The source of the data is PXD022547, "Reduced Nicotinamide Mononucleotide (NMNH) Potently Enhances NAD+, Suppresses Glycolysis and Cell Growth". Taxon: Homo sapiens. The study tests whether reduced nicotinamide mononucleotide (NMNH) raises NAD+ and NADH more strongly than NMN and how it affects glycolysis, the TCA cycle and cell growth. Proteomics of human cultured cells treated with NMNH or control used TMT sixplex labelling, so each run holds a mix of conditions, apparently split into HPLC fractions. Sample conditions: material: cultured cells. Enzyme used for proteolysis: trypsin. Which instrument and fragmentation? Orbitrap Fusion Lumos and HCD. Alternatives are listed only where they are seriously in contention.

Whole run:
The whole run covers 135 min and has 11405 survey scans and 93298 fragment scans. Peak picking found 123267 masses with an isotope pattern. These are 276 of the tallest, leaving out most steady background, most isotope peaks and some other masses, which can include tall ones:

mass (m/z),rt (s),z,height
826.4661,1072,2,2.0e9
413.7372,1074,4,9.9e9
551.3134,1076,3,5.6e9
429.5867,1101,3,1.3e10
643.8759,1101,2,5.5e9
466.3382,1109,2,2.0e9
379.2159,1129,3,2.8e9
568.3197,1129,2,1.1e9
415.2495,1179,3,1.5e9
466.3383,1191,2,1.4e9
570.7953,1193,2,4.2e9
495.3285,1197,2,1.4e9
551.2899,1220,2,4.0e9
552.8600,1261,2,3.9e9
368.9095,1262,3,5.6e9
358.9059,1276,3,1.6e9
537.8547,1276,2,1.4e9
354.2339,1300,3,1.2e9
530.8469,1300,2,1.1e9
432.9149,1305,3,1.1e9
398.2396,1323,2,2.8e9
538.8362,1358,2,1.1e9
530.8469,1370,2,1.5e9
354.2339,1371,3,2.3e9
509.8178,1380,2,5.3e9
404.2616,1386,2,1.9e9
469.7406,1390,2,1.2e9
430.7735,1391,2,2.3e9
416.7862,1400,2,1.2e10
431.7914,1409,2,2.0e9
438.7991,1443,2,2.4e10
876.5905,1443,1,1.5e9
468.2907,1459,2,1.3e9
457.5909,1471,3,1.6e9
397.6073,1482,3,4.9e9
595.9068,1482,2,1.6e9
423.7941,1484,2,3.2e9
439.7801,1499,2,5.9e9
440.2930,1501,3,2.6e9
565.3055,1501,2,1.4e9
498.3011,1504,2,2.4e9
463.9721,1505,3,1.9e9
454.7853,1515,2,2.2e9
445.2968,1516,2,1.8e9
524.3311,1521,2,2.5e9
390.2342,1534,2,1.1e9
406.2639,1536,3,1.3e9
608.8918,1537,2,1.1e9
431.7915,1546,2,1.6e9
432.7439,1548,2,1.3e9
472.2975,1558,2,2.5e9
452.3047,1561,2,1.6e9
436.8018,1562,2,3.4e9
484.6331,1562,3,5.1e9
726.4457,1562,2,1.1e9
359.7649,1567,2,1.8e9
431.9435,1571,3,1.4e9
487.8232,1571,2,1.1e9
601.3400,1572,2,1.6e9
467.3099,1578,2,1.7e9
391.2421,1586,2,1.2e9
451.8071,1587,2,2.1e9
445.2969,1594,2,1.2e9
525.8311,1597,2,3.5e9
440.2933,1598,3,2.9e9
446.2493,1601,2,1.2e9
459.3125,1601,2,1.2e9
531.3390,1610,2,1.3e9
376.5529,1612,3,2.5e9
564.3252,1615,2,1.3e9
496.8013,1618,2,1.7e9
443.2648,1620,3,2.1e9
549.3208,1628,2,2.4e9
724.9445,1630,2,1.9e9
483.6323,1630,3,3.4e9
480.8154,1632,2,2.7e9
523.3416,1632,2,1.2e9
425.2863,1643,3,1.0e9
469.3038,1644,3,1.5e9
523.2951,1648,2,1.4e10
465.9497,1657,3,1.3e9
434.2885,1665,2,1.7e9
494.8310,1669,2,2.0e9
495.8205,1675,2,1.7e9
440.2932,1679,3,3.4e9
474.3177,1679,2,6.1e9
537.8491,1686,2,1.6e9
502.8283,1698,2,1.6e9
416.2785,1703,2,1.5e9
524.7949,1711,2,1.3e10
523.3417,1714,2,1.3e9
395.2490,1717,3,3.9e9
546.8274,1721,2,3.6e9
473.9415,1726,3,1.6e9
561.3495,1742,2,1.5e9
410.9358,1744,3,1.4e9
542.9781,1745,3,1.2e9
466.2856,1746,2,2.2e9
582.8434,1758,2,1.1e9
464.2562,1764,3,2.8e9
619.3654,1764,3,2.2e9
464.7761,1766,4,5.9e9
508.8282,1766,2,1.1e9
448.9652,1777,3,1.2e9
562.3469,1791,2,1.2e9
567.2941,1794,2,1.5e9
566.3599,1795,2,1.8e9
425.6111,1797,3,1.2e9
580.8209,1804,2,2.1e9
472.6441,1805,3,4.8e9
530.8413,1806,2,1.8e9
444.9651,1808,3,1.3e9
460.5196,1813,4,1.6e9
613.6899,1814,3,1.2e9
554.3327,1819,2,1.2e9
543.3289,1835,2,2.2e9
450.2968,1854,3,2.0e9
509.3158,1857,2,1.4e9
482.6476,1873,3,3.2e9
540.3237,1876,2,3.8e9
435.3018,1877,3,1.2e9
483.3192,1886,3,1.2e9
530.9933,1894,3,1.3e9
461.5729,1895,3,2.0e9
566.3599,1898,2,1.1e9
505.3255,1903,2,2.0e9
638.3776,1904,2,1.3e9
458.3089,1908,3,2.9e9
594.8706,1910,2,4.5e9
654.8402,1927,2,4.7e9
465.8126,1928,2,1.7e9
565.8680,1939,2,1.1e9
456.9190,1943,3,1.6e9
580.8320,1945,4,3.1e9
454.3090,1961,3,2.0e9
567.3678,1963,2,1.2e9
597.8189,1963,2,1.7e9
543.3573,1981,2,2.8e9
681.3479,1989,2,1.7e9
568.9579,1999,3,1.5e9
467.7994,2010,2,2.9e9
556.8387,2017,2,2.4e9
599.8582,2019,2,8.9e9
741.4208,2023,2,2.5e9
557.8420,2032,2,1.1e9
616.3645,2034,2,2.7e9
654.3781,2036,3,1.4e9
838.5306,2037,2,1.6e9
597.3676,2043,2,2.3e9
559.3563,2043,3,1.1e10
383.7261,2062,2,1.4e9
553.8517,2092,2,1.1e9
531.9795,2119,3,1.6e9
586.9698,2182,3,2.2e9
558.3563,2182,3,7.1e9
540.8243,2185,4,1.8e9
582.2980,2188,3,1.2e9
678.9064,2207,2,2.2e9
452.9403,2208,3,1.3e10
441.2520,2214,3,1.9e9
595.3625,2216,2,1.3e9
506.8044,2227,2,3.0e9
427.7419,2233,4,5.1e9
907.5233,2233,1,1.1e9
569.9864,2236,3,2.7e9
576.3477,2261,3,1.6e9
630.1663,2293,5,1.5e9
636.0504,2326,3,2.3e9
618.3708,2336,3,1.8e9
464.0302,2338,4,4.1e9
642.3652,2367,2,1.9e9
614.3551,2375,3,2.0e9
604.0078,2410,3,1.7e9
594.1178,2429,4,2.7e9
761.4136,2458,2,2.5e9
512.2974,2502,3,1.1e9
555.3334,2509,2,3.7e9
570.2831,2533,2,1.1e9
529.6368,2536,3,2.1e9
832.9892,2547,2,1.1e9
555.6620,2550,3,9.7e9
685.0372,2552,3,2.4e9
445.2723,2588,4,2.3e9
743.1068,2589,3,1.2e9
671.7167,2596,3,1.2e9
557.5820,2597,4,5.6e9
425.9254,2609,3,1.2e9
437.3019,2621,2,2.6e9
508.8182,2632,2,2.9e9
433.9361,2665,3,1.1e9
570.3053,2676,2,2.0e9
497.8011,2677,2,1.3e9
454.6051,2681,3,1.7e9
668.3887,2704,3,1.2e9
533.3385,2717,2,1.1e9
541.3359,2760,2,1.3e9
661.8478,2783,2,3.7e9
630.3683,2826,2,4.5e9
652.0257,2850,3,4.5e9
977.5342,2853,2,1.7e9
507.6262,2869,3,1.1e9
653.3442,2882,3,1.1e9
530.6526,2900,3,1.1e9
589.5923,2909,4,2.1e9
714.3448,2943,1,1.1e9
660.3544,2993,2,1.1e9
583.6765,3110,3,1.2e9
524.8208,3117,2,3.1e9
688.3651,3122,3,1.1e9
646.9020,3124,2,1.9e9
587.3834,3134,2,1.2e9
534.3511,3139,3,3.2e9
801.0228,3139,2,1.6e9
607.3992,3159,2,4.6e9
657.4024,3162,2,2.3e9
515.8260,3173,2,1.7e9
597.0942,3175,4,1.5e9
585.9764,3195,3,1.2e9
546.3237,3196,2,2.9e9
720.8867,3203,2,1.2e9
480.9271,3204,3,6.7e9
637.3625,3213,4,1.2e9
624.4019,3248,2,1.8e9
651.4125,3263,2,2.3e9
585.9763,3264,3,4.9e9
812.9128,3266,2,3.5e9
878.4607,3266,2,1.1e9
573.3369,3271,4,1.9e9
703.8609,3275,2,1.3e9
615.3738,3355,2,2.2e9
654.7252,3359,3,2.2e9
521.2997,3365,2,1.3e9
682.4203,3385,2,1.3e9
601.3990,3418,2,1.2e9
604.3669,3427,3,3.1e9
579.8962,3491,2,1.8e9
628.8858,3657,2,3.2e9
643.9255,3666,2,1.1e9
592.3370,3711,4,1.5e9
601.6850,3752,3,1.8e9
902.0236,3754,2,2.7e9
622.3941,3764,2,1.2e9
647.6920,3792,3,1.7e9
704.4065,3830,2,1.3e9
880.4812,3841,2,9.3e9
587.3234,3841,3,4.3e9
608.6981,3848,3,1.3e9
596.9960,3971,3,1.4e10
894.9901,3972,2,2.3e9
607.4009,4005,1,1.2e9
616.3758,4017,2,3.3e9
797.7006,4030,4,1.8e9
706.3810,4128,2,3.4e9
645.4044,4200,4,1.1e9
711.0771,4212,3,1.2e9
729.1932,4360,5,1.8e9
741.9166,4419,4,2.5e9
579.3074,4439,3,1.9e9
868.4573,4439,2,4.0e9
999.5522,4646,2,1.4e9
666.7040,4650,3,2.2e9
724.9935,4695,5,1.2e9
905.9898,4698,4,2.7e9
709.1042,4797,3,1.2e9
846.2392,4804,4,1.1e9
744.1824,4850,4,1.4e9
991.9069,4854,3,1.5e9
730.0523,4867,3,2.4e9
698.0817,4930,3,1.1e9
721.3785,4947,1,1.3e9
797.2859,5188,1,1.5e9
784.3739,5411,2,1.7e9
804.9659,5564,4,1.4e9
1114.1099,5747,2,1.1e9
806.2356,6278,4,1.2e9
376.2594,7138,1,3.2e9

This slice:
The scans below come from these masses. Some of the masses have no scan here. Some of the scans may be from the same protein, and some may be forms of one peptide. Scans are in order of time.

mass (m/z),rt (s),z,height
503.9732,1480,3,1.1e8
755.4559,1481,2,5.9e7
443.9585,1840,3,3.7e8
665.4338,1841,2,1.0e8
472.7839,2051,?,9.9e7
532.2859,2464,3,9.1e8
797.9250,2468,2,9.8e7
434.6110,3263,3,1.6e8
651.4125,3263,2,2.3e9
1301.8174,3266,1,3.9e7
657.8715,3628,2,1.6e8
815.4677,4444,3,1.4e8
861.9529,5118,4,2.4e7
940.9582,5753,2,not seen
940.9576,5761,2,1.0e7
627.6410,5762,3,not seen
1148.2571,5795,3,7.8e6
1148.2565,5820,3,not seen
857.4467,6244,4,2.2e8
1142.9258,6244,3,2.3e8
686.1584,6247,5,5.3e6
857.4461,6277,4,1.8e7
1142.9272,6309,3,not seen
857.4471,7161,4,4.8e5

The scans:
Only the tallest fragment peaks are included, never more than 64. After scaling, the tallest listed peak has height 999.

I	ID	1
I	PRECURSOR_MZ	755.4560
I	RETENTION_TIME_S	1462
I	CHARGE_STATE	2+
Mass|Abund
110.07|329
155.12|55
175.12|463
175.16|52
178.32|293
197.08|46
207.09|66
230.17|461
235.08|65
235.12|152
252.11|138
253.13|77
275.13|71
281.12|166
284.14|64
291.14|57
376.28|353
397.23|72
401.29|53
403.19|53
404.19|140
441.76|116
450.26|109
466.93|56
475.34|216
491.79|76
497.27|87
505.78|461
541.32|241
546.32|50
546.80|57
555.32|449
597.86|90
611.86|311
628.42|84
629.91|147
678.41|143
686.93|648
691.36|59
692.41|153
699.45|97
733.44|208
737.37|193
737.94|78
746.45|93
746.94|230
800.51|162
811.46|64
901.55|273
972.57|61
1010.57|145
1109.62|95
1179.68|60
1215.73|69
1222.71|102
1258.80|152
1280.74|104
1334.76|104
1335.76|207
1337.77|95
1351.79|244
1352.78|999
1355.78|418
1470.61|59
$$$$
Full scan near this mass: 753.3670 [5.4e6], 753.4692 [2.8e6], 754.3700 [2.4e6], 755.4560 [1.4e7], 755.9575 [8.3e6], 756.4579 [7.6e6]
ID: HNK(+229.16)TTAQVLIR
Probability: 0.99
Next best: none
From: Aldo-keto reductase family 1 member B1 (AKR1B1, P15121)
Fragment annotation: 110.07 [imm(H)], 175.12 [y1], 230.17 [intact tag], 235.08 [b2-NH3], 252.11 [b2], 397.23 [b5-H2O++], 401.29 [y3], 441.76 [b6++], 497.27 [b7-NH3++], 505.78 [b7++], 546.32 [b8-H2O++], 546.80 [b8-NH3++], 555.32 [b8++], 611.86 [b9++], 628.42 [y5], 629.91 [y9++], 678.41 [y10-NH3++], 686.93 [y10++], 692.41 [b4-H2O], 699.45 [y6], 746.45 [precursor-H2O++], 746.94 [precursor-NH3++], 800.51 [y7], 811.46 [b5], 901.55 [y8], 1010.57 [b7], 1109.62 [b8], 1222.71 [b9], 1258.80 [y9]

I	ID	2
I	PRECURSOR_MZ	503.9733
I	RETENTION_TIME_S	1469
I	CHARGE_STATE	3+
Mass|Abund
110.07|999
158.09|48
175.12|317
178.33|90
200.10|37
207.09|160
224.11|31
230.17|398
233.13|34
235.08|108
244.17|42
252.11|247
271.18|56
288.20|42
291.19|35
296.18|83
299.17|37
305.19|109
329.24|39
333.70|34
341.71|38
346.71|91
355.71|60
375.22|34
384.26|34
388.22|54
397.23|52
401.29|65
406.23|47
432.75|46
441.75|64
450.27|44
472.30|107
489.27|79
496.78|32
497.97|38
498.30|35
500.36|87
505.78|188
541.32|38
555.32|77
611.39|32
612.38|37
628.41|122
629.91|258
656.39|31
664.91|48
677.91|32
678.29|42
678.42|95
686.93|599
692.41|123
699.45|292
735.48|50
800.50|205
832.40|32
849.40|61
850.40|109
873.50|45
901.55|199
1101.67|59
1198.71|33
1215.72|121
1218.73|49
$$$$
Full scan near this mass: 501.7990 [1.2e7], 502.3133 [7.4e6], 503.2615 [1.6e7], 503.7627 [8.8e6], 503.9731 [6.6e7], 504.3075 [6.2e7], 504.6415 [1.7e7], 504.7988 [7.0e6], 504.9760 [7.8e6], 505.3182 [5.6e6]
Same neutral mass as scan 1, at another charge and at about the same time. Shared peaks include scan 1's y1, y3, y5, y6, y7, y8, y9++ and y10++.
ID: HNK(+229.16)TTAQVLIR
Probability: 0.99
Next best: none
From: Aldo-keto reductase family 1 member B1 (AKR1B1, P15121)
Fragment annotation: 110.07 [imm(H)], 158.09 [y1-NH3], 175.12 [y1], 200.10 [internal-AQ], 224.11 [a2], 230.17 [intact tag], 235.08 [b2-NH3], 252.11 [b2], 271.18 [y2-NH3], 288.20 [y2], 296.18 [b3-H2O++], 299.17 [internal-AQV], 305.19 [b3++], 341.71 [y6-NH3++], 346.71 [b4-H2O++], 355.71 [b4++], 384.26 [y3-NH3], 397.23 [b5-H2O++], 401.29 [y3], 406.23 [b5++], 432.75 [b6-H2O++], 441.75 [b6++], 496.78 [b7-H2O++], 497.97 [precursor-H2O+++], 498.30 [precursor-NH3+++], 500.36 [y4], 505.78 [b7++], 555.32 [b8++], 611.39 [y5-NH3], 628.41 [y5], 629.91 [y9++], 678.42 [y10-NH3++], 686.93 [y10++], 699.45 [y6], 800.50 [y7], 901.55 [y8]

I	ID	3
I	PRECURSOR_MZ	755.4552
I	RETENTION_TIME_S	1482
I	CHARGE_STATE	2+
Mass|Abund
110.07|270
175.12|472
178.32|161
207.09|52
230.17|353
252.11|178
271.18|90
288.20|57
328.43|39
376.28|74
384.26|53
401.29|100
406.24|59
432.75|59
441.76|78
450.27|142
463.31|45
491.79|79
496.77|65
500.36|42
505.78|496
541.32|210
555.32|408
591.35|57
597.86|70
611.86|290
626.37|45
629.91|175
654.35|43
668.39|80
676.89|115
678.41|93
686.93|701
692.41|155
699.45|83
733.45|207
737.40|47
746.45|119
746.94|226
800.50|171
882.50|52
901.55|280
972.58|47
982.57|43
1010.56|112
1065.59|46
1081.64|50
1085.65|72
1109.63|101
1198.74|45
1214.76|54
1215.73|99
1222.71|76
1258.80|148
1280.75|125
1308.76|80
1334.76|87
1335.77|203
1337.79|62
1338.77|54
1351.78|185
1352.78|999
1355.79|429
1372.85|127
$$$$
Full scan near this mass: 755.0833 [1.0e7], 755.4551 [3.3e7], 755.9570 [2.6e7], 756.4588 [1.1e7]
The same precursor as scan 1 and at about the same time. Recurring here: that scan's y1, y3, y6, y7, y8, y9, y9++ and y10++.
ID: HNK(+229.16)TTAQVLIR
Probability: 0.99
Next best: none
From: Aldo-keto reductase family 1 member B1 (AKR1B1, P15121)
Fragment annotation: 110.07 [imm(H)], 175.12 [y1], 230.17 [intact tag], 252.11 [b2], 271.18 [y2-NH3], 288.20 [y2], 384.26 [y3-NH3], 401.29 [y3], 406.24 [b5++], 432.75 [b6-H2O++], 441.76 [b6++], 496.77 [b7-H2O++], 500.36 [y4], 505.78 [b7++], 555.32 [b8++], 591.35 [b3-H2O], 611.86 [b9++], 629.91 [y9++], 668.39 [b10++], 678.41 [y10-NH3++], 686.93 [y10++], 692.41 [b4-H2O], 699.45 [y6], 746.45 [precursor-H2O++], 746.94 [precursor-NH3++], 800.50 [y7], 882.50 [b6], 901.55 [y8], 982.57 [a7], 1010.56 [b7], 1081.64 [a8], 1109.63 [b8], 1222.71 [b9], 1258.80 [y9], 1372.85 [y10]

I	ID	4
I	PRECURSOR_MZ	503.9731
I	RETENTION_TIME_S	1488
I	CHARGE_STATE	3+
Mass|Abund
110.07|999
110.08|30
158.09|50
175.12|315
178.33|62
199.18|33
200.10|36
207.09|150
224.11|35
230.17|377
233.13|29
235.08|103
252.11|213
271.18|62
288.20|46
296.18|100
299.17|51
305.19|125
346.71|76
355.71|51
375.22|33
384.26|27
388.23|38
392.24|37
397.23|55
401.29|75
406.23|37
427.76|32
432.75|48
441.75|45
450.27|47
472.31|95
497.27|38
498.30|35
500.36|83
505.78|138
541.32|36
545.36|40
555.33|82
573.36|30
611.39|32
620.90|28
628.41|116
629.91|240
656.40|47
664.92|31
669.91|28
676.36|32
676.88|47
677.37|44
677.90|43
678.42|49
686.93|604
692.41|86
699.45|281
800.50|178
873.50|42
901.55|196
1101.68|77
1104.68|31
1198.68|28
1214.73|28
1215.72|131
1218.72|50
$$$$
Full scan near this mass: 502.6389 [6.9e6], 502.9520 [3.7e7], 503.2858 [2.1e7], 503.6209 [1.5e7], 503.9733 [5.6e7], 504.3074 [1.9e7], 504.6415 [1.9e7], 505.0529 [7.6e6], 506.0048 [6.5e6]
The same neutral mass as scan 1, in a different charge state and at about the same time. Recurring here: that scan's y1, y3, y5, y6, y7, y8, y9++ and y10++.
ID: HNK(+229.16)TTAQVLIR
Probability: 0.99
Next best: none
From: Aldo-keto reductase family 1 member B1 (AKR1B1, P15121)
Fragment annotation: 110.07 [imm(H)], 158.09 [y1-NH3], 175.12 [y1], 200.10 [internal-AQ], 224.11 [a2], 230.17 [intact tag], 235.08 [b2-NH3], 252.11 [b2], 271.18 [y2-NH3], 288.20 [y2], 296.18 [b3-H2O++], 299.17 [internal-AQV], 305.19 [b3++], 346.71 [b4-H2O++], 355.71 [b4++], 384.26 [y3-NH3], 392.24 [y7-NH3++], 397.23 [b5-H2O++], 401.29 [y3], 406.23 [b5++], 432.75 [b6-H2O++], 441.75 [b6++], 472.31 [internal-NK(+229.16)], 497.27 [b7-NH3++], 498.30 [precursor-NH3+++], 500.36 [y4], 505.78 [b7++], 573.36 [internal-NK(+229.16)T], 611.39 [y5-NH3], 620.90 [y9-H2O++], 628.41 [y5], 629.91 [y9++], 678.42 [y10-NH3++], 686.93 [y10++], 699.45 [y6], 800.50 [y7], 901.55 [y8]

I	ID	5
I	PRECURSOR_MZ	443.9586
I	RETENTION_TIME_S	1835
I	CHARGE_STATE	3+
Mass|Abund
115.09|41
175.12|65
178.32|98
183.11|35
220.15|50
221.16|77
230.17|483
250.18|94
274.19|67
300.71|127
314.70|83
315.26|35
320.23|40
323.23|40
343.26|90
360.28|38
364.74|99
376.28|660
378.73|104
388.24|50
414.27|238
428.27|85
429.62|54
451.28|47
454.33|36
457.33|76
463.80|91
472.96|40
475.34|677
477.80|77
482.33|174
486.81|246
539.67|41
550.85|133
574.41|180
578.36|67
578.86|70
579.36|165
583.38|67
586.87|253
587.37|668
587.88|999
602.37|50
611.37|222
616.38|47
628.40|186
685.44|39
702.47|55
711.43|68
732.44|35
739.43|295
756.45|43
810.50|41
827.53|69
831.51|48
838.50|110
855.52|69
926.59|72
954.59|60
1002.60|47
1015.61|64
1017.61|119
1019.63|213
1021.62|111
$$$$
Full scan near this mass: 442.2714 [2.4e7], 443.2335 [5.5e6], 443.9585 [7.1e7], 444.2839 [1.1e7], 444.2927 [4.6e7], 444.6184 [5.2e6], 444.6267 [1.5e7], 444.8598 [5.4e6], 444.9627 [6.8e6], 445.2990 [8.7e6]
ID: (+229.16)-LREQVVK(+229.16)
Probability: 0.99
Next best: none
From: Aldo-keto reductase family 1 member B1 (AKR1B1, P15121)
Fragment annotation: 230.17 [intact tag], 250.18 [b2++], 314.70 [b3++], 315.26 [a1], 343.26 [b1], 376.28 [y1], 378.73 [b4++], 428.27 [b5++], 457.33 [y2-H2O], 475.34 [y2], 477.80 [b6++], 482.33 [b2-NH3], 574.41 [y3], 611.37 [b3-NH3], 628.40 [b3], 685.44 [y4-NH3], 702.47 [y4], 739.43 [b4-NH3], 756.45 [b4], 827.53 [a5], 831.51 [y5], 838.50 [b5-NH3], 855.52 [b5], 926.59 [a6], 954.59 [b6]

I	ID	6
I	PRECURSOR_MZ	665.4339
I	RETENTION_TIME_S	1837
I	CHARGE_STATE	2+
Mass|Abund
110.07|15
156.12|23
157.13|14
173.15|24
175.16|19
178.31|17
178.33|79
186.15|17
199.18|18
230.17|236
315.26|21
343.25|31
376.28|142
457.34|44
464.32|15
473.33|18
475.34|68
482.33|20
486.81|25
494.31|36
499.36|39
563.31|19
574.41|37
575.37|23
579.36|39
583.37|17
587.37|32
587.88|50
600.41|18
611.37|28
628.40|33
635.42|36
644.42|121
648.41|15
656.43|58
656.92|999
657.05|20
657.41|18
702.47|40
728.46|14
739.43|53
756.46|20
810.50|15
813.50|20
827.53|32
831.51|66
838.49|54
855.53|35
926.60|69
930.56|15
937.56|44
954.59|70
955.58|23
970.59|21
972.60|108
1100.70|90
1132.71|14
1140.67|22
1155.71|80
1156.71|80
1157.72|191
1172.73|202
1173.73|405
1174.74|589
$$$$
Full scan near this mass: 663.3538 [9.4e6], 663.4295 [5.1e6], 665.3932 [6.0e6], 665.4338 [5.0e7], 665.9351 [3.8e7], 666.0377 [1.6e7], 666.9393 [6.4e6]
Same neutral mass as scan 5, in a different charge state and at about the same time. Recurring here: scan 5's b4, b5, b6, y1, y2, y3, y4 and y5.
ID: (+229.16)-LREQVVK(+229.16)
Probability: 0.99
Next best: none
From: Aldo-keto reductase family 1 member B1 (AKR1B1, P15121)
Fragment annotation: 230.17 [intact tag], 315.26 [a1], 343.25 [b1], 376.28 [y1], 457.34 [y2-H2O], 475.34 [y2], 482.33 [b2-NH3], 494.31 [y6++], 499.36 [b2], 574.41 [y3], 600.41 [a3], 611.37 [b3-NH3], 628.40 [b3], 656.43 [precursor-H2O++], 656.92 [precursor-NH3++], 702.47 [y4], 728.46 [a4], 739.43 [b4-NH3], 756.46 [b4], 813.50 [y5-H2O], 827.53 [a5], 831.51 [y5], 838.49 [b5-NH3], 855.53 [b5], 926.60 [a6], 937.56 [b6-NH3], 954.59 [b6], 970.59 [y6-NH3]

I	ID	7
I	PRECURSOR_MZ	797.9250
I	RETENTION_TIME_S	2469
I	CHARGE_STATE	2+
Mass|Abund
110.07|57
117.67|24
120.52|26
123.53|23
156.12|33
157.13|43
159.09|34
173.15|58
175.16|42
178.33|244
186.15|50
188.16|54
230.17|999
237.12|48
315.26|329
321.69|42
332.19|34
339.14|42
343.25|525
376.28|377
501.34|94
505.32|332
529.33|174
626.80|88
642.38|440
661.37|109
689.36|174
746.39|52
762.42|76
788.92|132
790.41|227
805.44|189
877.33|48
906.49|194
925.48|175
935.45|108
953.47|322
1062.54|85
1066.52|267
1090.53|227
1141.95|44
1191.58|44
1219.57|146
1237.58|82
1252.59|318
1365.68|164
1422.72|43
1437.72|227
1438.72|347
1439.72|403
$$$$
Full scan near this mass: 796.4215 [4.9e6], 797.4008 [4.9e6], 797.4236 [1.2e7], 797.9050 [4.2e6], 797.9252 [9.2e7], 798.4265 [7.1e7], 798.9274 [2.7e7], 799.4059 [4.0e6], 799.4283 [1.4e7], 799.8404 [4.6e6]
ID: (+229.16)-LWC(+57.02)TYHEK(+229.16)
Probability: 0.99
Next best: none
From: Aldo-keto reductase family 1 member B1 (AKR1B1, P15121)
Fragment annotation: 110.07 [imm(H)], 159.09 [imm(W)], 230.17 [intact tag], 315.26 [a1], 343.25 [b1], 376.28 [y1], 501.34 [a2], 505.32 [y2], 529.33 [b2], 626.80 [y7++], 642.38 [y3], 661.37 [a3], 689.36 [b3], 762.42 [a4], 788.92 [precursor-H2O++], 790.41 [b4], 805.44 [y4], 906.49 [y5], 925.48 [a5], 953.47 [b5], 1062.54 [a6], 1066.52 [y6], 1090.53 [b6], 1191.58 [a7], 1219.57 [b7], 1252.59 [y7]

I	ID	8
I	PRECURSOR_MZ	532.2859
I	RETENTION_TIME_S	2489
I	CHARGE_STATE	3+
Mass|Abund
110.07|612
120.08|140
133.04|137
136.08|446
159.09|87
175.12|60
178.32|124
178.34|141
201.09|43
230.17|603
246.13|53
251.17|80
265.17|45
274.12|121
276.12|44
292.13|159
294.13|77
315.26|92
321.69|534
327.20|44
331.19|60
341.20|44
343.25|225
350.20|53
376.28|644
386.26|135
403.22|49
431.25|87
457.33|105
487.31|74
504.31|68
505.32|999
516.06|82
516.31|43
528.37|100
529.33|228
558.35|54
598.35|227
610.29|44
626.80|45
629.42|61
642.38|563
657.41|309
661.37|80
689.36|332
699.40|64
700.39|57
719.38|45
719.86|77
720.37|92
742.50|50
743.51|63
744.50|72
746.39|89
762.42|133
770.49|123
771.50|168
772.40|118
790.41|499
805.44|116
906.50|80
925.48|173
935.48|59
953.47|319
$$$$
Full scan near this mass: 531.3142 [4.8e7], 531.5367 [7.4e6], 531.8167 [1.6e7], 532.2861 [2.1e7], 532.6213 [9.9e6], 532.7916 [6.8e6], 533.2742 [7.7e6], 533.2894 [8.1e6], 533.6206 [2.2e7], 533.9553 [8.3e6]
The same neutral mass as scan 7, in a different charge state and at about the same time. Recurring here: scan 7's b3, b4, b5, y1, y2, y3, y4 and y7++.
ID: (+229.16)-LWC(+57.02)TYHEK(+229.16)
Probability: 0.99
Next best: none
From: Aldo-keto reductase family 1 member B1 (AKR1B1, P15121)
Fragment annotation: 110.07 [imm(H)], 133.04 [imm(C(cam))], 136.08 [imm(Y)], 159.09 [imm(W)], 230.17 [intact tag], 315.26 [a1], 321.69 [y3++], 343.25 [b1], 376.28 [y1], 403.22 [y4++], 487.31 [y2-H2O], 505.32 [y2], 529.33 [b2], 610.29 [b7++], 626.80 [y7++], 642.38 [y3], 661.37 [a3], 689.36 [b3], 762.42 [a4], 772.40 [b4-H2O], 790.41 [b4], 805.44 [y4], 925.48 [a5], 953.47 [b5]

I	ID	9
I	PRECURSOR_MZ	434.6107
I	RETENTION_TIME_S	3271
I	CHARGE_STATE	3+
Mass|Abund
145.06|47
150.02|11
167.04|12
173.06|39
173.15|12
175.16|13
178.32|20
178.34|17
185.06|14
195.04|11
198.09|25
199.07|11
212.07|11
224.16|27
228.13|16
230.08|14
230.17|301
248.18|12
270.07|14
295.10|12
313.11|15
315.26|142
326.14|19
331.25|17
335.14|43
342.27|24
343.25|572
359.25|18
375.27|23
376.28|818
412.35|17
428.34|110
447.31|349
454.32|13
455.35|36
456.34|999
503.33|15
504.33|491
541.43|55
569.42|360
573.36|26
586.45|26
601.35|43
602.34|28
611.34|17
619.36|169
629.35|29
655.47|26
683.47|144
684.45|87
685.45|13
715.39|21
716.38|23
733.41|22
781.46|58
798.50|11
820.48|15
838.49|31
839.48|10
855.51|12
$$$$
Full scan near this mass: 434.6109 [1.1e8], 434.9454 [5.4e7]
ID: (+229.16)-LLLNN(+0.98)GAK(+229.16)
Probability: 0.99
Next best: none
From: Aldo-keto reductase family 1 member B1 (AKR1B1, P15121)
Fragment annotation: 145.06 [internal-N(+0.98)G-CO], 173.06 [internal-N(+0.98)G], 224.16 [y2++], 228.13 [internal-LN], 230.08 [internal-NN(+0.98)], 230.17 [intact tag], 315.26 [a1], 343.25 [b1], 359.25 [y1-NH3], 376.28 [y1], 428.34 [a2], 447.31 [y2], 456.34 [b2], 504.33 [y3], 541.43 [a3], 569.42 [b3], 601.35 [y4-H2O], 602.34 [y4-NH3], 619.36 [y4], 655.47 [a4], 683.47 [b4], 716.38 [y5-NH3], 733.41 [y5], 781.46 [b5-NH3], 798.50 [b5], 838.49 [b6-NH3], 855.51 [b6]

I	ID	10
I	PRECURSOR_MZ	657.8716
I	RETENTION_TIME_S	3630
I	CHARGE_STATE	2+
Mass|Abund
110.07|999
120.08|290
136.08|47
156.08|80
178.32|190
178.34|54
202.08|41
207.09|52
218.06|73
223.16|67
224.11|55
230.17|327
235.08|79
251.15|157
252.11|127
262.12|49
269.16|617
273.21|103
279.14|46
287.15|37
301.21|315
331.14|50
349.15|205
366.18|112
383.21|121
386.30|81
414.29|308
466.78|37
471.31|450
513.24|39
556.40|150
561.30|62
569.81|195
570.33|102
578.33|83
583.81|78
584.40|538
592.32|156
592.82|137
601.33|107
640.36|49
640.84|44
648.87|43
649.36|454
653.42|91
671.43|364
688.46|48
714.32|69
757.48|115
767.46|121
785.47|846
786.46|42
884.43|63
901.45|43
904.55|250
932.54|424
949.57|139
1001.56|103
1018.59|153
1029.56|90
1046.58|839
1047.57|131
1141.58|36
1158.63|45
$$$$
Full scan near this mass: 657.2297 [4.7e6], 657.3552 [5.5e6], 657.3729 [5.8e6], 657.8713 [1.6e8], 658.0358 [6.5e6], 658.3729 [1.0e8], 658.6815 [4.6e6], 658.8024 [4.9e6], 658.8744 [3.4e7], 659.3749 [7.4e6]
ID: (+229.16)-AIGISNFNHL
Probability: 0.99
Next best: none
From: Aldo-keto reductase family 1 member B1 (AKR1B1, P15121)
Fragment annotation: 110.07 [imm(H)], 120.08 [imm(F)], 202.08 [internal-SN], 224.11 [internal-NH-CO], 230.17 [intact tag], 251.15 [y2-H2O], 252.11 [internal-NH], 262.12 [internal-NF], 269.16 [y2], 273.21 [a1], 301.21 [b1], 331.14 [internal-SNF-H2O], 349.15 [internal-SNF], 366.18 [y6++], 383.21 [y3], 386.30 [a2], 414.29 [b2], 471.31 [b3], 513.24 [y4-NH3], 556.40 [a4], 583.81 [b9-NH3++], 584.40 [b4], 592.32 [b9++], 648.87 [precursor-H2O++], 649.36 [precursor-NH3++], 653.42 [b5-H2O], 671.43 [b5], 714.32 [y6-NH3], 757.48 [a6], 767.46 [b6-H2O], 785.47 [b6], 884.43 [y8-NH3], 901.45 [y8], 904.55 [a7], 932.54 [b7], 1018.59 [a8], 1029.56 [b8-NH3], 1046.58 [b8]

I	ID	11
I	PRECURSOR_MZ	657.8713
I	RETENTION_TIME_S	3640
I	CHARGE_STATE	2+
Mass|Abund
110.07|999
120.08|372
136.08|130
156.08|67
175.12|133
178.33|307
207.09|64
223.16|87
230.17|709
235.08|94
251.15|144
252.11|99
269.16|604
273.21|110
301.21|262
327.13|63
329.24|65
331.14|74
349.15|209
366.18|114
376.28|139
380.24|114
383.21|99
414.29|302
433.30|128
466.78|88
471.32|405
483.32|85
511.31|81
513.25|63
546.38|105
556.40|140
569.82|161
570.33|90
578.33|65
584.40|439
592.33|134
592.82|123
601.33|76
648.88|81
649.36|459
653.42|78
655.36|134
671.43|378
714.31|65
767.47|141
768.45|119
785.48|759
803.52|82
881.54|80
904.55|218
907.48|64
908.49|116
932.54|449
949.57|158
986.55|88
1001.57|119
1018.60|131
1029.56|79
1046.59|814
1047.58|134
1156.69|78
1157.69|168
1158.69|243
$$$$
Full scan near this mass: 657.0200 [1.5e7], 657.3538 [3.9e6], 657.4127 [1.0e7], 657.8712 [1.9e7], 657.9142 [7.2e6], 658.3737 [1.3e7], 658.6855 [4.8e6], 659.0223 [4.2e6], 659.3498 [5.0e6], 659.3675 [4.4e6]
The same precursor as scan 10 and at about the same time. Recurring here: scan 10's b5, b6, b7, b8, b9++, y2, y3 and y6++.
ID: (+229.16)-AIGISNFNHL
Probability: 0.99
Next best: none
From: Aldo-keto reductase family 1 member B1 (AKR1B1, P15121)
Fragment annotation: 110.07 [imm(H)], 120.08 [imm(F)], 230.17 [intact tag], 251.15 [y2-H2O], 252.11 [internal-NH], 269.16 [y2], 273.21 [a1], 301.21 [b1], 331.14 [internal-SNF-H2O], 349.15 [internal-SNF], 366.18 [y6++], 383.21 [y3], 414.29 [b2], 471.32 [b3], 513.25 [y4-NH3], 584.40 [b4], 592.33 [b9++], 649.36 [precursor-NH3++], 653.42 [b5-H2O], 671.43 [b5], 767.47 [b6-H2O], 768.45 [b6-NH3], 785.48 [b6], 904.55 [a7], 932.54 [b7], 1018.60 [a8], 1029.56 [b8-NH3], 1046.59 [b8]

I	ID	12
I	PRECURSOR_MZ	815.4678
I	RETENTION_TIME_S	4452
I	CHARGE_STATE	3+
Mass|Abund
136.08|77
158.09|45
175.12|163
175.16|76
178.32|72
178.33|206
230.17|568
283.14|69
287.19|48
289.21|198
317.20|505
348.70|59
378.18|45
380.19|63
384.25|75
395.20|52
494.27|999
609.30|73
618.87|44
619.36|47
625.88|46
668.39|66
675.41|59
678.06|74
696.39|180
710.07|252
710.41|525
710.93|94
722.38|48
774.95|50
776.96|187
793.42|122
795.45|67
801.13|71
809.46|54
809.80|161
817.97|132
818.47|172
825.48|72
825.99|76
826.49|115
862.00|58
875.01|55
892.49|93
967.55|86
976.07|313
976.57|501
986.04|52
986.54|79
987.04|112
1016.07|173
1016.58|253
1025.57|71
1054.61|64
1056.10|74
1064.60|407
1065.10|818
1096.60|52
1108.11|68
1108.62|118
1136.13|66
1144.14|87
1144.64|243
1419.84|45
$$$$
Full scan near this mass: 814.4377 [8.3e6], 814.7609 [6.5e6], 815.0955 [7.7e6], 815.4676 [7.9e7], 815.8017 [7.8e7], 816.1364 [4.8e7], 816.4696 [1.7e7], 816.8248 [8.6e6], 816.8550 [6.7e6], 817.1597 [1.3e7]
ID: (+229.16)-SPPGQVTEAVK(+229.16)VAIDVGYR
Probability: 0.99
Next best: none
From: Aldo-keto reductase family 1 member B1 (AKR1B1, P15121)
Fragment annotation: 136.08 [imm(Y)], 158.09 [y1-NH3], 175.12 [y1], 230.17 [intact tag], 283.14 [internal-PGQ], 289.21 [a1], 317.20 [b1], 378.18 [y3-NH3], 380.19 [internal-PPGQ], 395.20 [y3], 494.27 [y4], 609.30 [y5], 668.39 [a5], 696.39 [b5], 710.07 [y18+++], 710.41 [y18+++ iso1], 722.38 [y6], 774.95 [y12++], 776.96 [b11++], 793.42 [y7], 795.45 [b6], 809.46 [precursor-H2O+++], 809.80 [precursor-NH3+++], 825.48 [y13++], 826.49 [b12++], 862.00 [b13++], 875.01 [y14++], 892.49 [y8], 967.55 [y16++], 976.07 [b15++], 976.57 [b15++ iso1], 1016.07 [y17++], 1016.58 [y17++ iso1], 1064.60 [y18++], 1065.10 [y18++ iso1], 1419.84 [y11]

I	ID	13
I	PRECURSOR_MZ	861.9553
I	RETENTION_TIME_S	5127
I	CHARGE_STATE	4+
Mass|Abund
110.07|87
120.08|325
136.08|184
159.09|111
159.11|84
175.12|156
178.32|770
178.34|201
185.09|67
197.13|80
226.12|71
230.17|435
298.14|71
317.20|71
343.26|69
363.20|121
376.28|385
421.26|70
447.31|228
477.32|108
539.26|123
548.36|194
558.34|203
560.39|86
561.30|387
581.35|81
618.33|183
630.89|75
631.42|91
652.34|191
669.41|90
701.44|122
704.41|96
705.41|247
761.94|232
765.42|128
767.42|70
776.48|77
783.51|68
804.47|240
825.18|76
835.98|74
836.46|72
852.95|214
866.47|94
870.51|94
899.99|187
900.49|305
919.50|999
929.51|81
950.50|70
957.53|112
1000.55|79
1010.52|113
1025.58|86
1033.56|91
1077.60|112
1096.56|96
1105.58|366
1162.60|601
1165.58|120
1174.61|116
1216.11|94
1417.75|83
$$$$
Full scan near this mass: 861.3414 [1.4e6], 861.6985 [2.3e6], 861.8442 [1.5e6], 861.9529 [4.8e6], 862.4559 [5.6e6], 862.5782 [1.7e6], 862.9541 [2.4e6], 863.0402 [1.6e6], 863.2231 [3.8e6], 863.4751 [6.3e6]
ID: (+229.16)-IAENFK(+229.16)VFDFELSSQDM(+15.99)TTLLSYNR as its M+2 isotope
Probability: 0.85
Next best: none
From: Aldo-keto reductase family 1 member B1 (AKR1B1, P15121)
Fragment annotation: 120.08 [imm(F)], 136.08 [imm(Y)], 175.12 [y1], 230.17 [intact tag], 343.26 [b1], 539.26 [y4], 581.35 [b6++], 630.89 [b7++], 652.34 [y5], 704.41 [b8++], 761.94 [b9++], 765.42 [y6], 866.47 [y7], 899.99 [b11++], 900.49 [b11++ iso1], 950.50 [y8-NH3], 1165.58 [y10-CH4SO]

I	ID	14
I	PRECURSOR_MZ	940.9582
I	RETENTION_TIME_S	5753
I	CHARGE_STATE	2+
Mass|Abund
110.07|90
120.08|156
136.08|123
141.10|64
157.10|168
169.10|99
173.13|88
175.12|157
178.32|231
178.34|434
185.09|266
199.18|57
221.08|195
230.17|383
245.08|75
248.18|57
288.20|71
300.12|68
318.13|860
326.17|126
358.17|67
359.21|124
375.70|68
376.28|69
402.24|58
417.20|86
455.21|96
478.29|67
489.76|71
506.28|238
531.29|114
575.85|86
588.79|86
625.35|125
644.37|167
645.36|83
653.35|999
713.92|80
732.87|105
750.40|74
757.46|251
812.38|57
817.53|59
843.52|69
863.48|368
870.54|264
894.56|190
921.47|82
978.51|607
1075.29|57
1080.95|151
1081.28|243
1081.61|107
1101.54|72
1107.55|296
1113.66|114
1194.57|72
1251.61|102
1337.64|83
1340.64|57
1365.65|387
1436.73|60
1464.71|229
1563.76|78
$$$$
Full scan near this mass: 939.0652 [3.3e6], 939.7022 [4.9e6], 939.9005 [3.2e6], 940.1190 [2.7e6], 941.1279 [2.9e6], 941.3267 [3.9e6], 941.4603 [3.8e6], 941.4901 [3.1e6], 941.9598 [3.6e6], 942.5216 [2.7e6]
ID: (+229.16)-EFFPLDESGNVVPSD
Probability: 0.99
Next best: none
From: Aldo-keto reductase family 1 member B1 (AKR1B1, P15121)
Fragment annotation: 120.08 [imm(F)], 157.10 [internal-PS-CO], 185.09 [internal-PS], 221.08 [y2], 230.17 [intact tag], 245.08 [internal-DE], 300.12 [y3-H2O], 318.13 [y3], 326.17 [internal-PLD], 358.17 [internal-SGNV], 359.21 [b1], 455.21 [internal-PLDE], 478.29 [a2], 506.28 [b2], 625.35 [a3], 653.35 [b3], 750.40 [b4], 863.48 [b5], 978.51 [b6], 1107.55 [b7], 1251.61 [b9], 1365.65 [b10], 1464.71 [b11]

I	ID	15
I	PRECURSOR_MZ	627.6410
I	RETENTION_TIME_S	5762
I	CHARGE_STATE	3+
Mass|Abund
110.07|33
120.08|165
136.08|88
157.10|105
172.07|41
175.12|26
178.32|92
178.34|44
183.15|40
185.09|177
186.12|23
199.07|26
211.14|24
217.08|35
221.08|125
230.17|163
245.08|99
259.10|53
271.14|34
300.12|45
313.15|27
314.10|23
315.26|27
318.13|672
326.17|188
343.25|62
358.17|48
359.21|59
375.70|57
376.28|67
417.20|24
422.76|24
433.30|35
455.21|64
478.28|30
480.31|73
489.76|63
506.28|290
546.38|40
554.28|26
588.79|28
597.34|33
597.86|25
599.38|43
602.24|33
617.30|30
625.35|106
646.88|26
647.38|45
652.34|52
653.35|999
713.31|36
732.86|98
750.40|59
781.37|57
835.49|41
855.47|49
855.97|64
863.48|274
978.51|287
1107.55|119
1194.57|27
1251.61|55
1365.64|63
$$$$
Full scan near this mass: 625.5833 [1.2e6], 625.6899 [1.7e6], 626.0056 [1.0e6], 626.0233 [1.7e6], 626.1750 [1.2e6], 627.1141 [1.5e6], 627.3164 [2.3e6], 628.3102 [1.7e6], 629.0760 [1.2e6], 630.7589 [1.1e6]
The same neutral mass as scan 14, in a different charge state and at about the same time. Recurring here: that scan's b4, b5, b6, b7, b9, b10, y2 and y3.
ID: (+229.16)-EFFPLDESGNVVPSD
Probability: 0.99
Next best: none
From: Aldo-keto reductase family 1 member B1 (AKR1B1, P15121)
Fragment annotation: 120.08 [imm(F)], 157.10 [internal-PS-CO], 172.07 [internal-GN], 183.15 [internal-PL-CO], 185.09 [internal-PS], 199.07 [internal-ES-H2O], 211.14 [internal-PL], 217.08 [internal-ES], 221.08 [y2], 230.17 [intact tag], 245.08 [internal-DE], 259.10 [internal-SGN], 271.14 [internal-GNV], 300.12 [y3-H2O], 318.13 [y3], 326.17 [internal-PLD], 358.17 [internal-SGNV], 359.21 [b1], 417.20 [y4], 455.21 [internal-PLDE], 478.28 [a2], 506.28 [b2], 625.35 [a3], 653.35 [b3], 750.40 [b4], 835.49 [a5], 863.48 [b5], 978.51 [b6], 1107.55 [b7], 1251.61 [b9], 1365.64 [b10]

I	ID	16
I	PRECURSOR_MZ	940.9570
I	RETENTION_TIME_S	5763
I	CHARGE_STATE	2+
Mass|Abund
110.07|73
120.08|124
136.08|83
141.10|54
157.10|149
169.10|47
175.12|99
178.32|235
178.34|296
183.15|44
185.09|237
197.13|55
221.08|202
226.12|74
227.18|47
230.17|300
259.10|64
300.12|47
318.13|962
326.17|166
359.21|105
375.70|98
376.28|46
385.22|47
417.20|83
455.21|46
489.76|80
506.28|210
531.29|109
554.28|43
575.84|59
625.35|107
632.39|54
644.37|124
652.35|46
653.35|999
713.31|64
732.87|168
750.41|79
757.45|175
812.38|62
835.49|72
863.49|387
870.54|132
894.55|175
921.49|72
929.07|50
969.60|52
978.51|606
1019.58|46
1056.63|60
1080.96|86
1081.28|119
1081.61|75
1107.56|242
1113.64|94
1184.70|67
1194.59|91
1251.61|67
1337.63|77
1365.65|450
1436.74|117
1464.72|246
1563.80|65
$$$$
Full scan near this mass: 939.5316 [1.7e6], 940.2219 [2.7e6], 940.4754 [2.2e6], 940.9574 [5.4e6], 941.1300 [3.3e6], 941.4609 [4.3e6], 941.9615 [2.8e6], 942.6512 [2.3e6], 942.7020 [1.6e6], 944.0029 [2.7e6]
The same neutral mass as scan 15, at another charge and at about the same time. The peaks in common include scan 15's b5, b6, b7, b9, b10, y2, y3 and y4.
ID: (+229.16)-EFFPLDESGNVVPSD
Probability: 0.99
Next best: none
From: Aldo-keto reductase family 1 member B1 (AKR1B1, P15121)
Fragment annotation: 120.08 [imm(F)], 157.10 [internal-PS-CO], 185.09 [internal-PS], 197.13 [internal-VP], 221.08 [y2], 230.17 [intact tag], 259.10 [internal-SGN], 300.12 [y3-H2O], 318.13 [y3], 326.17 [internal-PLD], 359.21 [b1], 417.20 [y4], 455.21 [internal-PLDE], 506.28 [b2], 625.35 [a3], 653.35 [b3], 750.41 [b4], 835.49 [a5], 863.49 [b5], 978.51 [b6], 1107.56 [b7], 1194.59 [b8], 1251.61 [b9], 1365.65 [b10], 1464.72 [b11], 1563.80 [b12]

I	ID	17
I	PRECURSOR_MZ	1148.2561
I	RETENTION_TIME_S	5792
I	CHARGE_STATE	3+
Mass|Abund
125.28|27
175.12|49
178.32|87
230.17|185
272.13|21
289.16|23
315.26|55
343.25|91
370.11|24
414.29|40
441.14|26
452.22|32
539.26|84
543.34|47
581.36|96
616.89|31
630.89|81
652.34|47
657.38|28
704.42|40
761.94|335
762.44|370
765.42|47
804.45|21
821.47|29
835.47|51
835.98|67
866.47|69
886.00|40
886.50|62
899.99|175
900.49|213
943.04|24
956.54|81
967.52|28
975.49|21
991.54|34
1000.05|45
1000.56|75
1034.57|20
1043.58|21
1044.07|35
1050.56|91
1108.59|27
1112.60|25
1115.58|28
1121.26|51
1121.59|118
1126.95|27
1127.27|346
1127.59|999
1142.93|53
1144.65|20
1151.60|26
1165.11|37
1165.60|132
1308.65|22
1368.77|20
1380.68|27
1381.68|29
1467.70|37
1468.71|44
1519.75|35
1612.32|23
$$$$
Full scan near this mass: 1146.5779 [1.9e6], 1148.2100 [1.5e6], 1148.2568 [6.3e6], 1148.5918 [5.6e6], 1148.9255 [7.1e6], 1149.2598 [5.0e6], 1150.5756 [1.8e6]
ID: (+229.16)-IAENFK(+229.16)VFDFELSSQDM(+15.99)TTLLSYNR
Probability: 0.99
Next best: none
From: Aldo-keto reductase family 1 member B1 (AKR1B1, P15121)
Fragment annotation: 175.12 [y1], 230.17 [intact tag], 272.13 [y2-NH3], 289.16 [y2], 315.26 [a1], 343.25 [b1], 414.29 [b2], 452.22 [y3], 539.26 [y4], 543.34 [b3], 581.36 [b6++], 630.89 [b7++], 652.34 [y5], 657.38 [b4], 704.42 [b8++], 761.94 [b9++], 762.44 [b9++ iso1], 765.42 [y6], 804.45 [b5], 835.47 [b10++], 835.98 [b10++ iso1], 866.47 [y7], 899.99 [b11++], 900.49 [b11++ iso1], 956.54 [b12++], 967.52 [y8], 991.54 [b13-NH3++], 1000.05 [b13++], 1000.56 [b13++ iso1], 1034.57 [b14-H2O++], 1043.58 [b14++], 1050.56 [y9-CH4SO], 1165.11 [b16++], 1380.68 [y12-CH4SO], 1381.68 [y12-CH4SO iso1], 1467.70 [y13-CH4SO], 1468.71 [y13-CH4SO iso1]

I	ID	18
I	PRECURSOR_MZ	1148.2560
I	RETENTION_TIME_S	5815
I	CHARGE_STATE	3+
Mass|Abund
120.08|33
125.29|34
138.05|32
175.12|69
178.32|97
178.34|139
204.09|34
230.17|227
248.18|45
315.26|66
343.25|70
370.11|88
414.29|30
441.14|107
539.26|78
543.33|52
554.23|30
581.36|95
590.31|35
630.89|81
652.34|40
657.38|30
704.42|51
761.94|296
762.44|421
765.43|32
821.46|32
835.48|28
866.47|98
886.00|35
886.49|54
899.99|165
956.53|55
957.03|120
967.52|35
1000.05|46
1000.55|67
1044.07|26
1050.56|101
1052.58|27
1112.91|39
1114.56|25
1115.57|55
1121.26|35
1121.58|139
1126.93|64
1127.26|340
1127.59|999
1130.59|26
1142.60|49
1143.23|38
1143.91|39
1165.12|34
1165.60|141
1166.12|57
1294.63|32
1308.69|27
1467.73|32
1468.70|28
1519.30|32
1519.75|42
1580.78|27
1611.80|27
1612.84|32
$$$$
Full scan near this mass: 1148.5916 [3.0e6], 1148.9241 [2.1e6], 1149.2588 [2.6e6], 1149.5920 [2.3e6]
Same precursor as scan 17 and at about the same time. Shared peaks include that scan's b13++, b16++, y1, y4, y5, y6, y7 and y8.
ID: (+229.16)-IAENFK(+229.16)VFDFELSSQDM(+15.99)TTLLSYNR
Probability: 0.99
Next best: none
From: Aldo-keto reductase family 1 member B1 (AKR1B1, P15121)
Fragment annotation: 120.08 [imm(F)], 175.12 [y1], 230.17 [intact tag], 315.26 [a1], 343.25 [b1], 414.29 [b2], 539.26 [y4], 543.33 [b3], 581.36 [b6++], 630.89 [b7++], 652.34 [y5], 657.38 [b4], 704.42 [b8++], 761.94 [b9++], 762.44 [b9++ iso1], 765.43 [y6], 835.48 [b10++], 866.47 [y7], 899.99 [b11++], 956.53 [b12++], 957.03 [b12++ iso1], 967.52 [y8], 1000.05 [b13++], 1000.55 [b13++ iso1], 1050.56 [y9-CH4SO], 1114.56 [y9], 1126.93 [precursor-CH4SO+++], 1165.12 [b16++]

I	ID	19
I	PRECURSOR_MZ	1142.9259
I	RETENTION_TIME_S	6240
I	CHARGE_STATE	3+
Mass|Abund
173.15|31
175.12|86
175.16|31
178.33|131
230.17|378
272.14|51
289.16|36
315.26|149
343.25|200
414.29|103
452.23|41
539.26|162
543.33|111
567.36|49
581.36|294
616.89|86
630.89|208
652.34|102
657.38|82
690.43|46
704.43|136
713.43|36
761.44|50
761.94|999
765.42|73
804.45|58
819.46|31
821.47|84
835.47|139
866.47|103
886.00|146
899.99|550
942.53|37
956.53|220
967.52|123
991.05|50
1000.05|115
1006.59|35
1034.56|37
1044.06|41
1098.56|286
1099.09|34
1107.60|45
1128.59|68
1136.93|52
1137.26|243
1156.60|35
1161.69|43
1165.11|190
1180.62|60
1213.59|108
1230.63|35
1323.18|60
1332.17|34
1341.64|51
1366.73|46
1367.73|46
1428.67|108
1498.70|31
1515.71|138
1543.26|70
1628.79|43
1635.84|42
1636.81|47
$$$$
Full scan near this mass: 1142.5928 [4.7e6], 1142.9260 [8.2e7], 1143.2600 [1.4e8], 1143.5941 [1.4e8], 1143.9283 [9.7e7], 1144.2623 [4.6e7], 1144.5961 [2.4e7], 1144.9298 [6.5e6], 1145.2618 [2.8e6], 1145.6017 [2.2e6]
Compared with scan 18, the neutral mass is about 15.99 Da lighter. Shared peaks include that scan's b13++, b16++, y1, y4, y5, y6, y7 and y8. Shifted by that mass: that scan's y9 to 1098.56.
ID: (+229.16)-IAENFK(+229.16)VFDFELSSQDMTTLLSYNR
Probability: 0.99
Next best: none
From: Aldo-keto reductase family 1 member B1 (AKR1B1, P15121)
Fragment annotation: 175.12 [y1], 230.17 [intact tag], 272.14 [y2-NH3], 289.16 [y2], 315.26 [a1], 343.25 [b1], 414.29 [b2], 452.23 [y3], 539.26 [y4], 543.33 [b3], 581.36 [b6++], 630.89 [b7++], 652.34 [y5], 657.38 [b4], 704.43 [b8++], 761.94 [b9++], 765.42 [y6], 804.45 [b5], 835.47 [b10++], 866.47 [y7], 899.99 [b11++], 956.53 [b12++], 967.52 [y8], 991.05 [b13-H2O++], 1000.05 [b13++], 1034.56 [b14-H2O++], 1098.56 [y9], 1099.09 [b15-NH3++], 1107.60 [b15++], 1136.93 [precursor-H2O+++], 1137.26 [precursor-NH3+++], 1156.60 [b16-NH3++], 1161.69 [b6], 1165.11 [b16++], 1213.59 [y10], 1230.63 [b17++], 1341.64 [y11], 1428.67 [y12], 1515.71 [y13], 1628.79 [y14]

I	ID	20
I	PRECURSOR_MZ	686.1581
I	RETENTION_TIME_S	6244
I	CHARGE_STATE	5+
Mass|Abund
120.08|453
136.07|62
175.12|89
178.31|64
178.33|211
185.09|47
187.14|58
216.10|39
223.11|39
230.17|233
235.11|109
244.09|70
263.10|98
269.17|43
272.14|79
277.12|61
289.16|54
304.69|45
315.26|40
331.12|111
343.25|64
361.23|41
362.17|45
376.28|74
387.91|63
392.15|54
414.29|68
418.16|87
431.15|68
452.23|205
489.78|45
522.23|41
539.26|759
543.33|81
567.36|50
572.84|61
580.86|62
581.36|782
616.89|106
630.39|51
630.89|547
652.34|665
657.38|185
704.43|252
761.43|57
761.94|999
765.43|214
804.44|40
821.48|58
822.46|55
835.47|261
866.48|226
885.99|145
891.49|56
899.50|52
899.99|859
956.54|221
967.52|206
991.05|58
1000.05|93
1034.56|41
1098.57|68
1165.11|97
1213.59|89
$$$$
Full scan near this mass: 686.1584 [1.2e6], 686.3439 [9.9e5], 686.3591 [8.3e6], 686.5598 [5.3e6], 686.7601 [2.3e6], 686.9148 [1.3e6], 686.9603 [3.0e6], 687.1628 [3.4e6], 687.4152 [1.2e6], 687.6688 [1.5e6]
The same neutral mass as scan 19, in a different charge state and at about the same time. Recurring here: scan 19's y3, y4, y5, y6, y7, y8, y9 and y10.
ID: (+229.16)-IAENFK(+229.16)VFDFELSSQDMTTLLSYNR
Probability: 0.99
Next best: none
From: Aldo-keto reductase family 1 member B1 (AKR1B1, P15121)
Fragment annotation: 120.08 [imm(F)], 136.07 [imm(Y)], 175.12 [y1], 216.10 [internal-SQ], 230.17 [intact tag], 235.11 [internal-FD-CO], 244.09 [internal-EN], 263.10 [internal-FD], 272.14 [y2-NH3], 277.12 [internal-FE], 289.16 [y2], 315.26 [a1], 331.12 [internal-SQD], 343.25 [b1], 362.17 [internal-VFD], 392.15 [internal-DFE], 414.29 [b2], 418.16 [internal-SSQD], 452.23 [y3], 522.23 [y4-NH3], 539.26 [y4], 543.33 [b3], 572.84 [b6-NH3++], 581.36 [b6++], 630.89 [b7++], 652.34 [y5], 657.38 [b4], 704.43 [b8++], 761.94 [b9++], 765.43 [y6], 804.44 [b5], 835.47 [b10++], 866.48 [y7], 899.99 [b11++], 956.54 [b12++], 967.52 [y8], 991.05 [b13-H2O++], 1000.05 [b13++], 1034.56 [b14-H2O++], 1098.57 [y9], 1165.11 [b16++], 1213.59 [y10]

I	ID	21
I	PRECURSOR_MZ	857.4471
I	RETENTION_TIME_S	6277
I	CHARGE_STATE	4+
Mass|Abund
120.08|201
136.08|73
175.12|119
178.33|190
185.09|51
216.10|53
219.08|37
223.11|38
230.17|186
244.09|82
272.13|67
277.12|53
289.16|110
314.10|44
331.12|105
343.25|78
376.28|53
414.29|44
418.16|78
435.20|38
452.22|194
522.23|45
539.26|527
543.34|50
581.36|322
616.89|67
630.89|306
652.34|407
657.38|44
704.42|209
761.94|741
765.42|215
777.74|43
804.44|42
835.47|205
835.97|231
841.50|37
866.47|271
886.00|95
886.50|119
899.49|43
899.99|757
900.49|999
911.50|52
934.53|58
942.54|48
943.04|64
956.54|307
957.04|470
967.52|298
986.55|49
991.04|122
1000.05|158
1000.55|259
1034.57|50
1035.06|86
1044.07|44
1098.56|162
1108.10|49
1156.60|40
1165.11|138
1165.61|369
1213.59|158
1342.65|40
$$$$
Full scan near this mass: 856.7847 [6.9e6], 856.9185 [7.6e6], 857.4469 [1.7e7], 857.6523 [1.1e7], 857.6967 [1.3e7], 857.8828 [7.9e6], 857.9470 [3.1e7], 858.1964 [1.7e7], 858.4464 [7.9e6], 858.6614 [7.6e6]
The same neutral mass as scan 19, at another charge. Recurring here: that scan's y3, y4, y5, y6, y7, y8, y9 and y10.
ID: (+229.16)-IAENFK(+229.16)VFDFELSSQDMTTLLSYNR
Probability: 0.99
Next best: none
From: Aldo-keto reductase family 1 member B1 (AKR1B1, P15121)
Fragment annotation: 120.08 [imm(F)], 136.08 [imm(Y)], 175.12 [y1], 216.10 [internal-SQ], 230.17 [intact tag], 244.09 [internal-EN], 272.13 [y2-NH3], 277.12 [internal-FE], 289.16 [y2], 331.12 [internal-SQD], 343.25 [b1], 414.29 [b2], 418.16 [internal-SSQD], 435.20 [y3-NH3], 452.22 [y3], 522.23 [y4-NH3], 539.26 [y4], 543.34 [b3], 581.36 [b6++], 630.89 [b7++], 652.34 [y5], 657.38 [b4], 704.42 [b8++], 761.94 [b9++], 765.42 [y6], 804.44 [b5], 835.47 [b10++], 835.97 [b10++ iso1], 866.47 [y7], 899.99 [b11++], 900.49 [b11++ iso1], 956.54 [b12++], 957.04 [b12++ iso1], 967.52 [y8], 991.04 [b13-H2O++], 1000.05 [b13++], 1000.55 [b13++ iso1], 1034.57 [b14-H2O++], 1035.06 [b14-NH3++], 1098.56 [y9], 1156.60 [b16-NH3++], 1165.11 [b16++], 1165.61 [b16++ iso1], 1213.59 [y10]

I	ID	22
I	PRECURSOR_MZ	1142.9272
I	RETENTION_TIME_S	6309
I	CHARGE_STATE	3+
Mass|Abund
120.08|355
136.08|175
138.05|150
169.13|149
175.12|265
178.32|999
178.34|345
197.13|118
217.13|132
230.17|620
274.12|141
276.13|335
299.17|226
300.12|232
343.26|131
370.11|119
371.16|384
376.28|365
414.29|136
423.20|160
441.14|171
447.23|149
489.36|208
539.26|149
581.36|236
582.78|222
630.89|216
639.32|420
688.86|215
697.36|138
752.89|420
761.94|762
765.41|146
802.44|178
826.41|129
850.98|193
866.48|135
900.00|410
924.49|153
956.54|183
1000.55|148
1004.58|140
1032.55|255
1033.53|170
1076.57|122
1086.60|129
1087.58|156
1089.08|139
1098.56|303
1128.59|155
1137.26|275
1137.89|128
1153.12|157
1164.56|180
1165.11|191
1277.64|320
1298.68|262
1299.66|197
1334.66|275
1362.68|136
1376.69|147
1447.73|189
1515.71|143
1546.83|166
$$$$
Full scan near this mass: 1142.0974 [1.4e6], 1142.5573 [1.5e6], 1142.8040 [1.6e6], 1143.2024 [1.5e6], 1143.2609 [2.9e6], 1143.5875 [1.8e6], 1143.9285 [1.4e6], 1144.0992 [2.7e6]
The same neutral mass as scan 21, at another charge. Recurring here: that scan's b9++, b11++, b12++, b16++, y1, y4, y7 and y9.
ID: (+229.16)-IAENFK(+229.16)VFDFELSSQDMTTLLSYNR
Probability: 0.99
Next best: none
From: Aldo-keto reductase family 1 member B1 (AKR1B1, P15121)
Fragment annotation: 120.08 [imm(F)], 136.08 [imm(Y)], 175.12 [y1], 230.17 [intact tag], 343.26 [b1], 414.29 [b2], 447.23 [internal-MTTL], 539.26 [y4], 581.36 [b6++], 630.89 [b7++], 761.94 [b9++], 866.48 [y7], 900.00 [b11++], 956.54 [b12++], 1098.56 [y9], 1137.26 [precursor-NH3+++], 1165.11 [b16++], 1376.69 [y21-H2O++], 1515.71 [y13]

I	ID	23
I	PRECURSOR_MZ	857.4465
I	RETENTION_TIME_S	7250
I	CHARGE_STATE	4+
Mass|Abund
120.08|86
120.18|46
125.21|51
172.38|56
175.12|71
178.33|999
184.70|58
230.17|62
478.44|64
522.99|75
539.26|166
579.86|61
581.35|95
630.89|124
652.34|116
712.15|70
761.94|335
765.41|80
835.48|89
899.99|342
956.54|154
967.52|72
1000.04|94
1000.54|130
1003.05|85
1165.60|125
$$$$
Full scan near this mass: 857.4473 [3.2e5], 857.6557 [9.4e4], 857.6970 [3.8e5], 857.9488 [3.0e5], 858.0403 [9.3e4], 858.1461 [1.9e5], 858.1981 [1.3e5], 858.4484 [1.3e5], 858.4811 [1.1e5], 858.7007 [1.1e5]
The same neutral mass as scan 19, at another charge, but 17 min later. Shared peaks include that scan's b11++, b12++, b13++, y1, y4, y5, y6 and y8.
ID: (+229.16)-IAENFK(+229.16)VFDFELSSQDMTTLLSYNR
Probability: 0.99
Next best: none
From: Aldo-keto reductase family 1 member B1 (AKR1B1, P15121)
Fragment annotation: 120.08 [imm(F)], 175.12 [y1], 230.17 [intact tag], 539.26 [y4], 581.35 [b6++], 630.89 [b7++], 652.34 [y5], 761.94 [b9++], 765.41 [y6], 835.48 [b10++], 899.99 [b11++], 956.54 [b12++], 967.52 [y8], 1000.04 [b13++], 1000.54 [b13++ iso1]

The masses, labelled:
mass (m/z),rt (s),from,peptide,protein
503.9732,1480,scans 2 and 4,HNK(+229.16)TTAQVLIR,AKR1B1
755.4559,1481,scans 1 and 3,HNK(+229.16)TTAQVLIR,AKR1B1
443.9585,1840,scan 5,(+229.16)-LREQVVK(+229.16),AKR1B1
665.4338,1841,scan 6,(+229.16)-LREQVVK(+229.16),AKR1B1
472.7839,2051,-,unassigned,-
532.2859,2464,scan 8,(+229.16)-LWC(+57.02)TYHEK(+229.16),AKR1B1
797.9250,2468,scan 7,(+229.16)-LWC(+57.02)TYHEK(+229.16),AKR1B1
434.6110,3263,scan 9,(+229.16)-LLLNN(+0.98)GAK(+229.16),AKR1B1
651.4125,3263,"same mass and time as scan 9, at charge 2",(+229.16)-LLLNN(+0.98)GAK(+229.16),AKR1B1
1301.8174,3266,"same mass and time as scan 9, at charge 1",(+229.16)-LLLNN(+0.98)GAK(+229.16),AKR1B1
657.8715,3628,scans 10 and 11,(+229.16)-AIGISNFNHL,AKR1B1
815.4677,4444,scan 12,(+229.16)-SPPGQVTEAVK(+229.16)VAIDVGYR,AKR1B1
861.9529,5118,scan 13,(+229.16)-IAENFK(+229.16)VFDFELSSQDM(+15.99)TTLLSYNR as its M+2 isotope,AKR1B1
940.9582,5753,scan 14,(+229.16)-EFFPLDESGNVVPSD,AKR1B1
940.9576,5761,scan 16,(+229.16)-EFFPLDESGNVVPSD,AKR1B1
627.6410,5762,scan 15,(+229.16)-EFFPLDESGNVVPSD,AKR1B1
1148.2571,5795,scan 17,(+229.16)-IAENFK(+229.16)VFDFELSSQDM(+15.99)TTLLSYNR,AKR1B1
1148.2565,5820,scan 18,(+229.16)-IAENFK(+229.16)VFDFELSSQDM(+15.99)TTLLSYNR,AKR1B1
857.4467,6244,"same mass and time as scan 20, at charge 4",(+229.16)-IAENFK(+229.16)VFDFELSSQDMTTLLSYNR,AKR1B1
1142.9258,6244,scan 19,(+229.16)-IAENFK(+229.16)VFDFELSSQDMTTLLSYNR,AKR1B1
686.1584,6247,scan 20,(+229.16)-IAENFK(+229.16)VFDFELSSQDMTTLLSYNR,AKR1B1
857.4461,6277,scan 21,(+229.16)-IAENFK(+229.16)VFDFELSSQDMTTLLSYNR,AKR1B1
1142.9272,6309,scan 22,(+229.16)-IAENFK(+229.16)VFDFELSSQDMTTLLSYNR,AKR1B1
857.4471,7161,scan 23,(+229.16)-IAENFK(+229.16)VFDFELSSQDMTTLLSYNR,AKR1B1

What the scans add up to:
- Scans 1, 2, 3, 4, 5, 6, 7, 8, 9, 10, 11, 12, 13, 14, 15, 16, 17, 18, 19, 20, 21, 22 and 23: 8 peptides of Aldo-keto reductase family 1 member B1 (AKR1B1, P15121). These scans cover residues 5-12, 23-41, 63-69, 79-86, 121-135, 156-165, 241-251 and 270-294 of its 316 residues.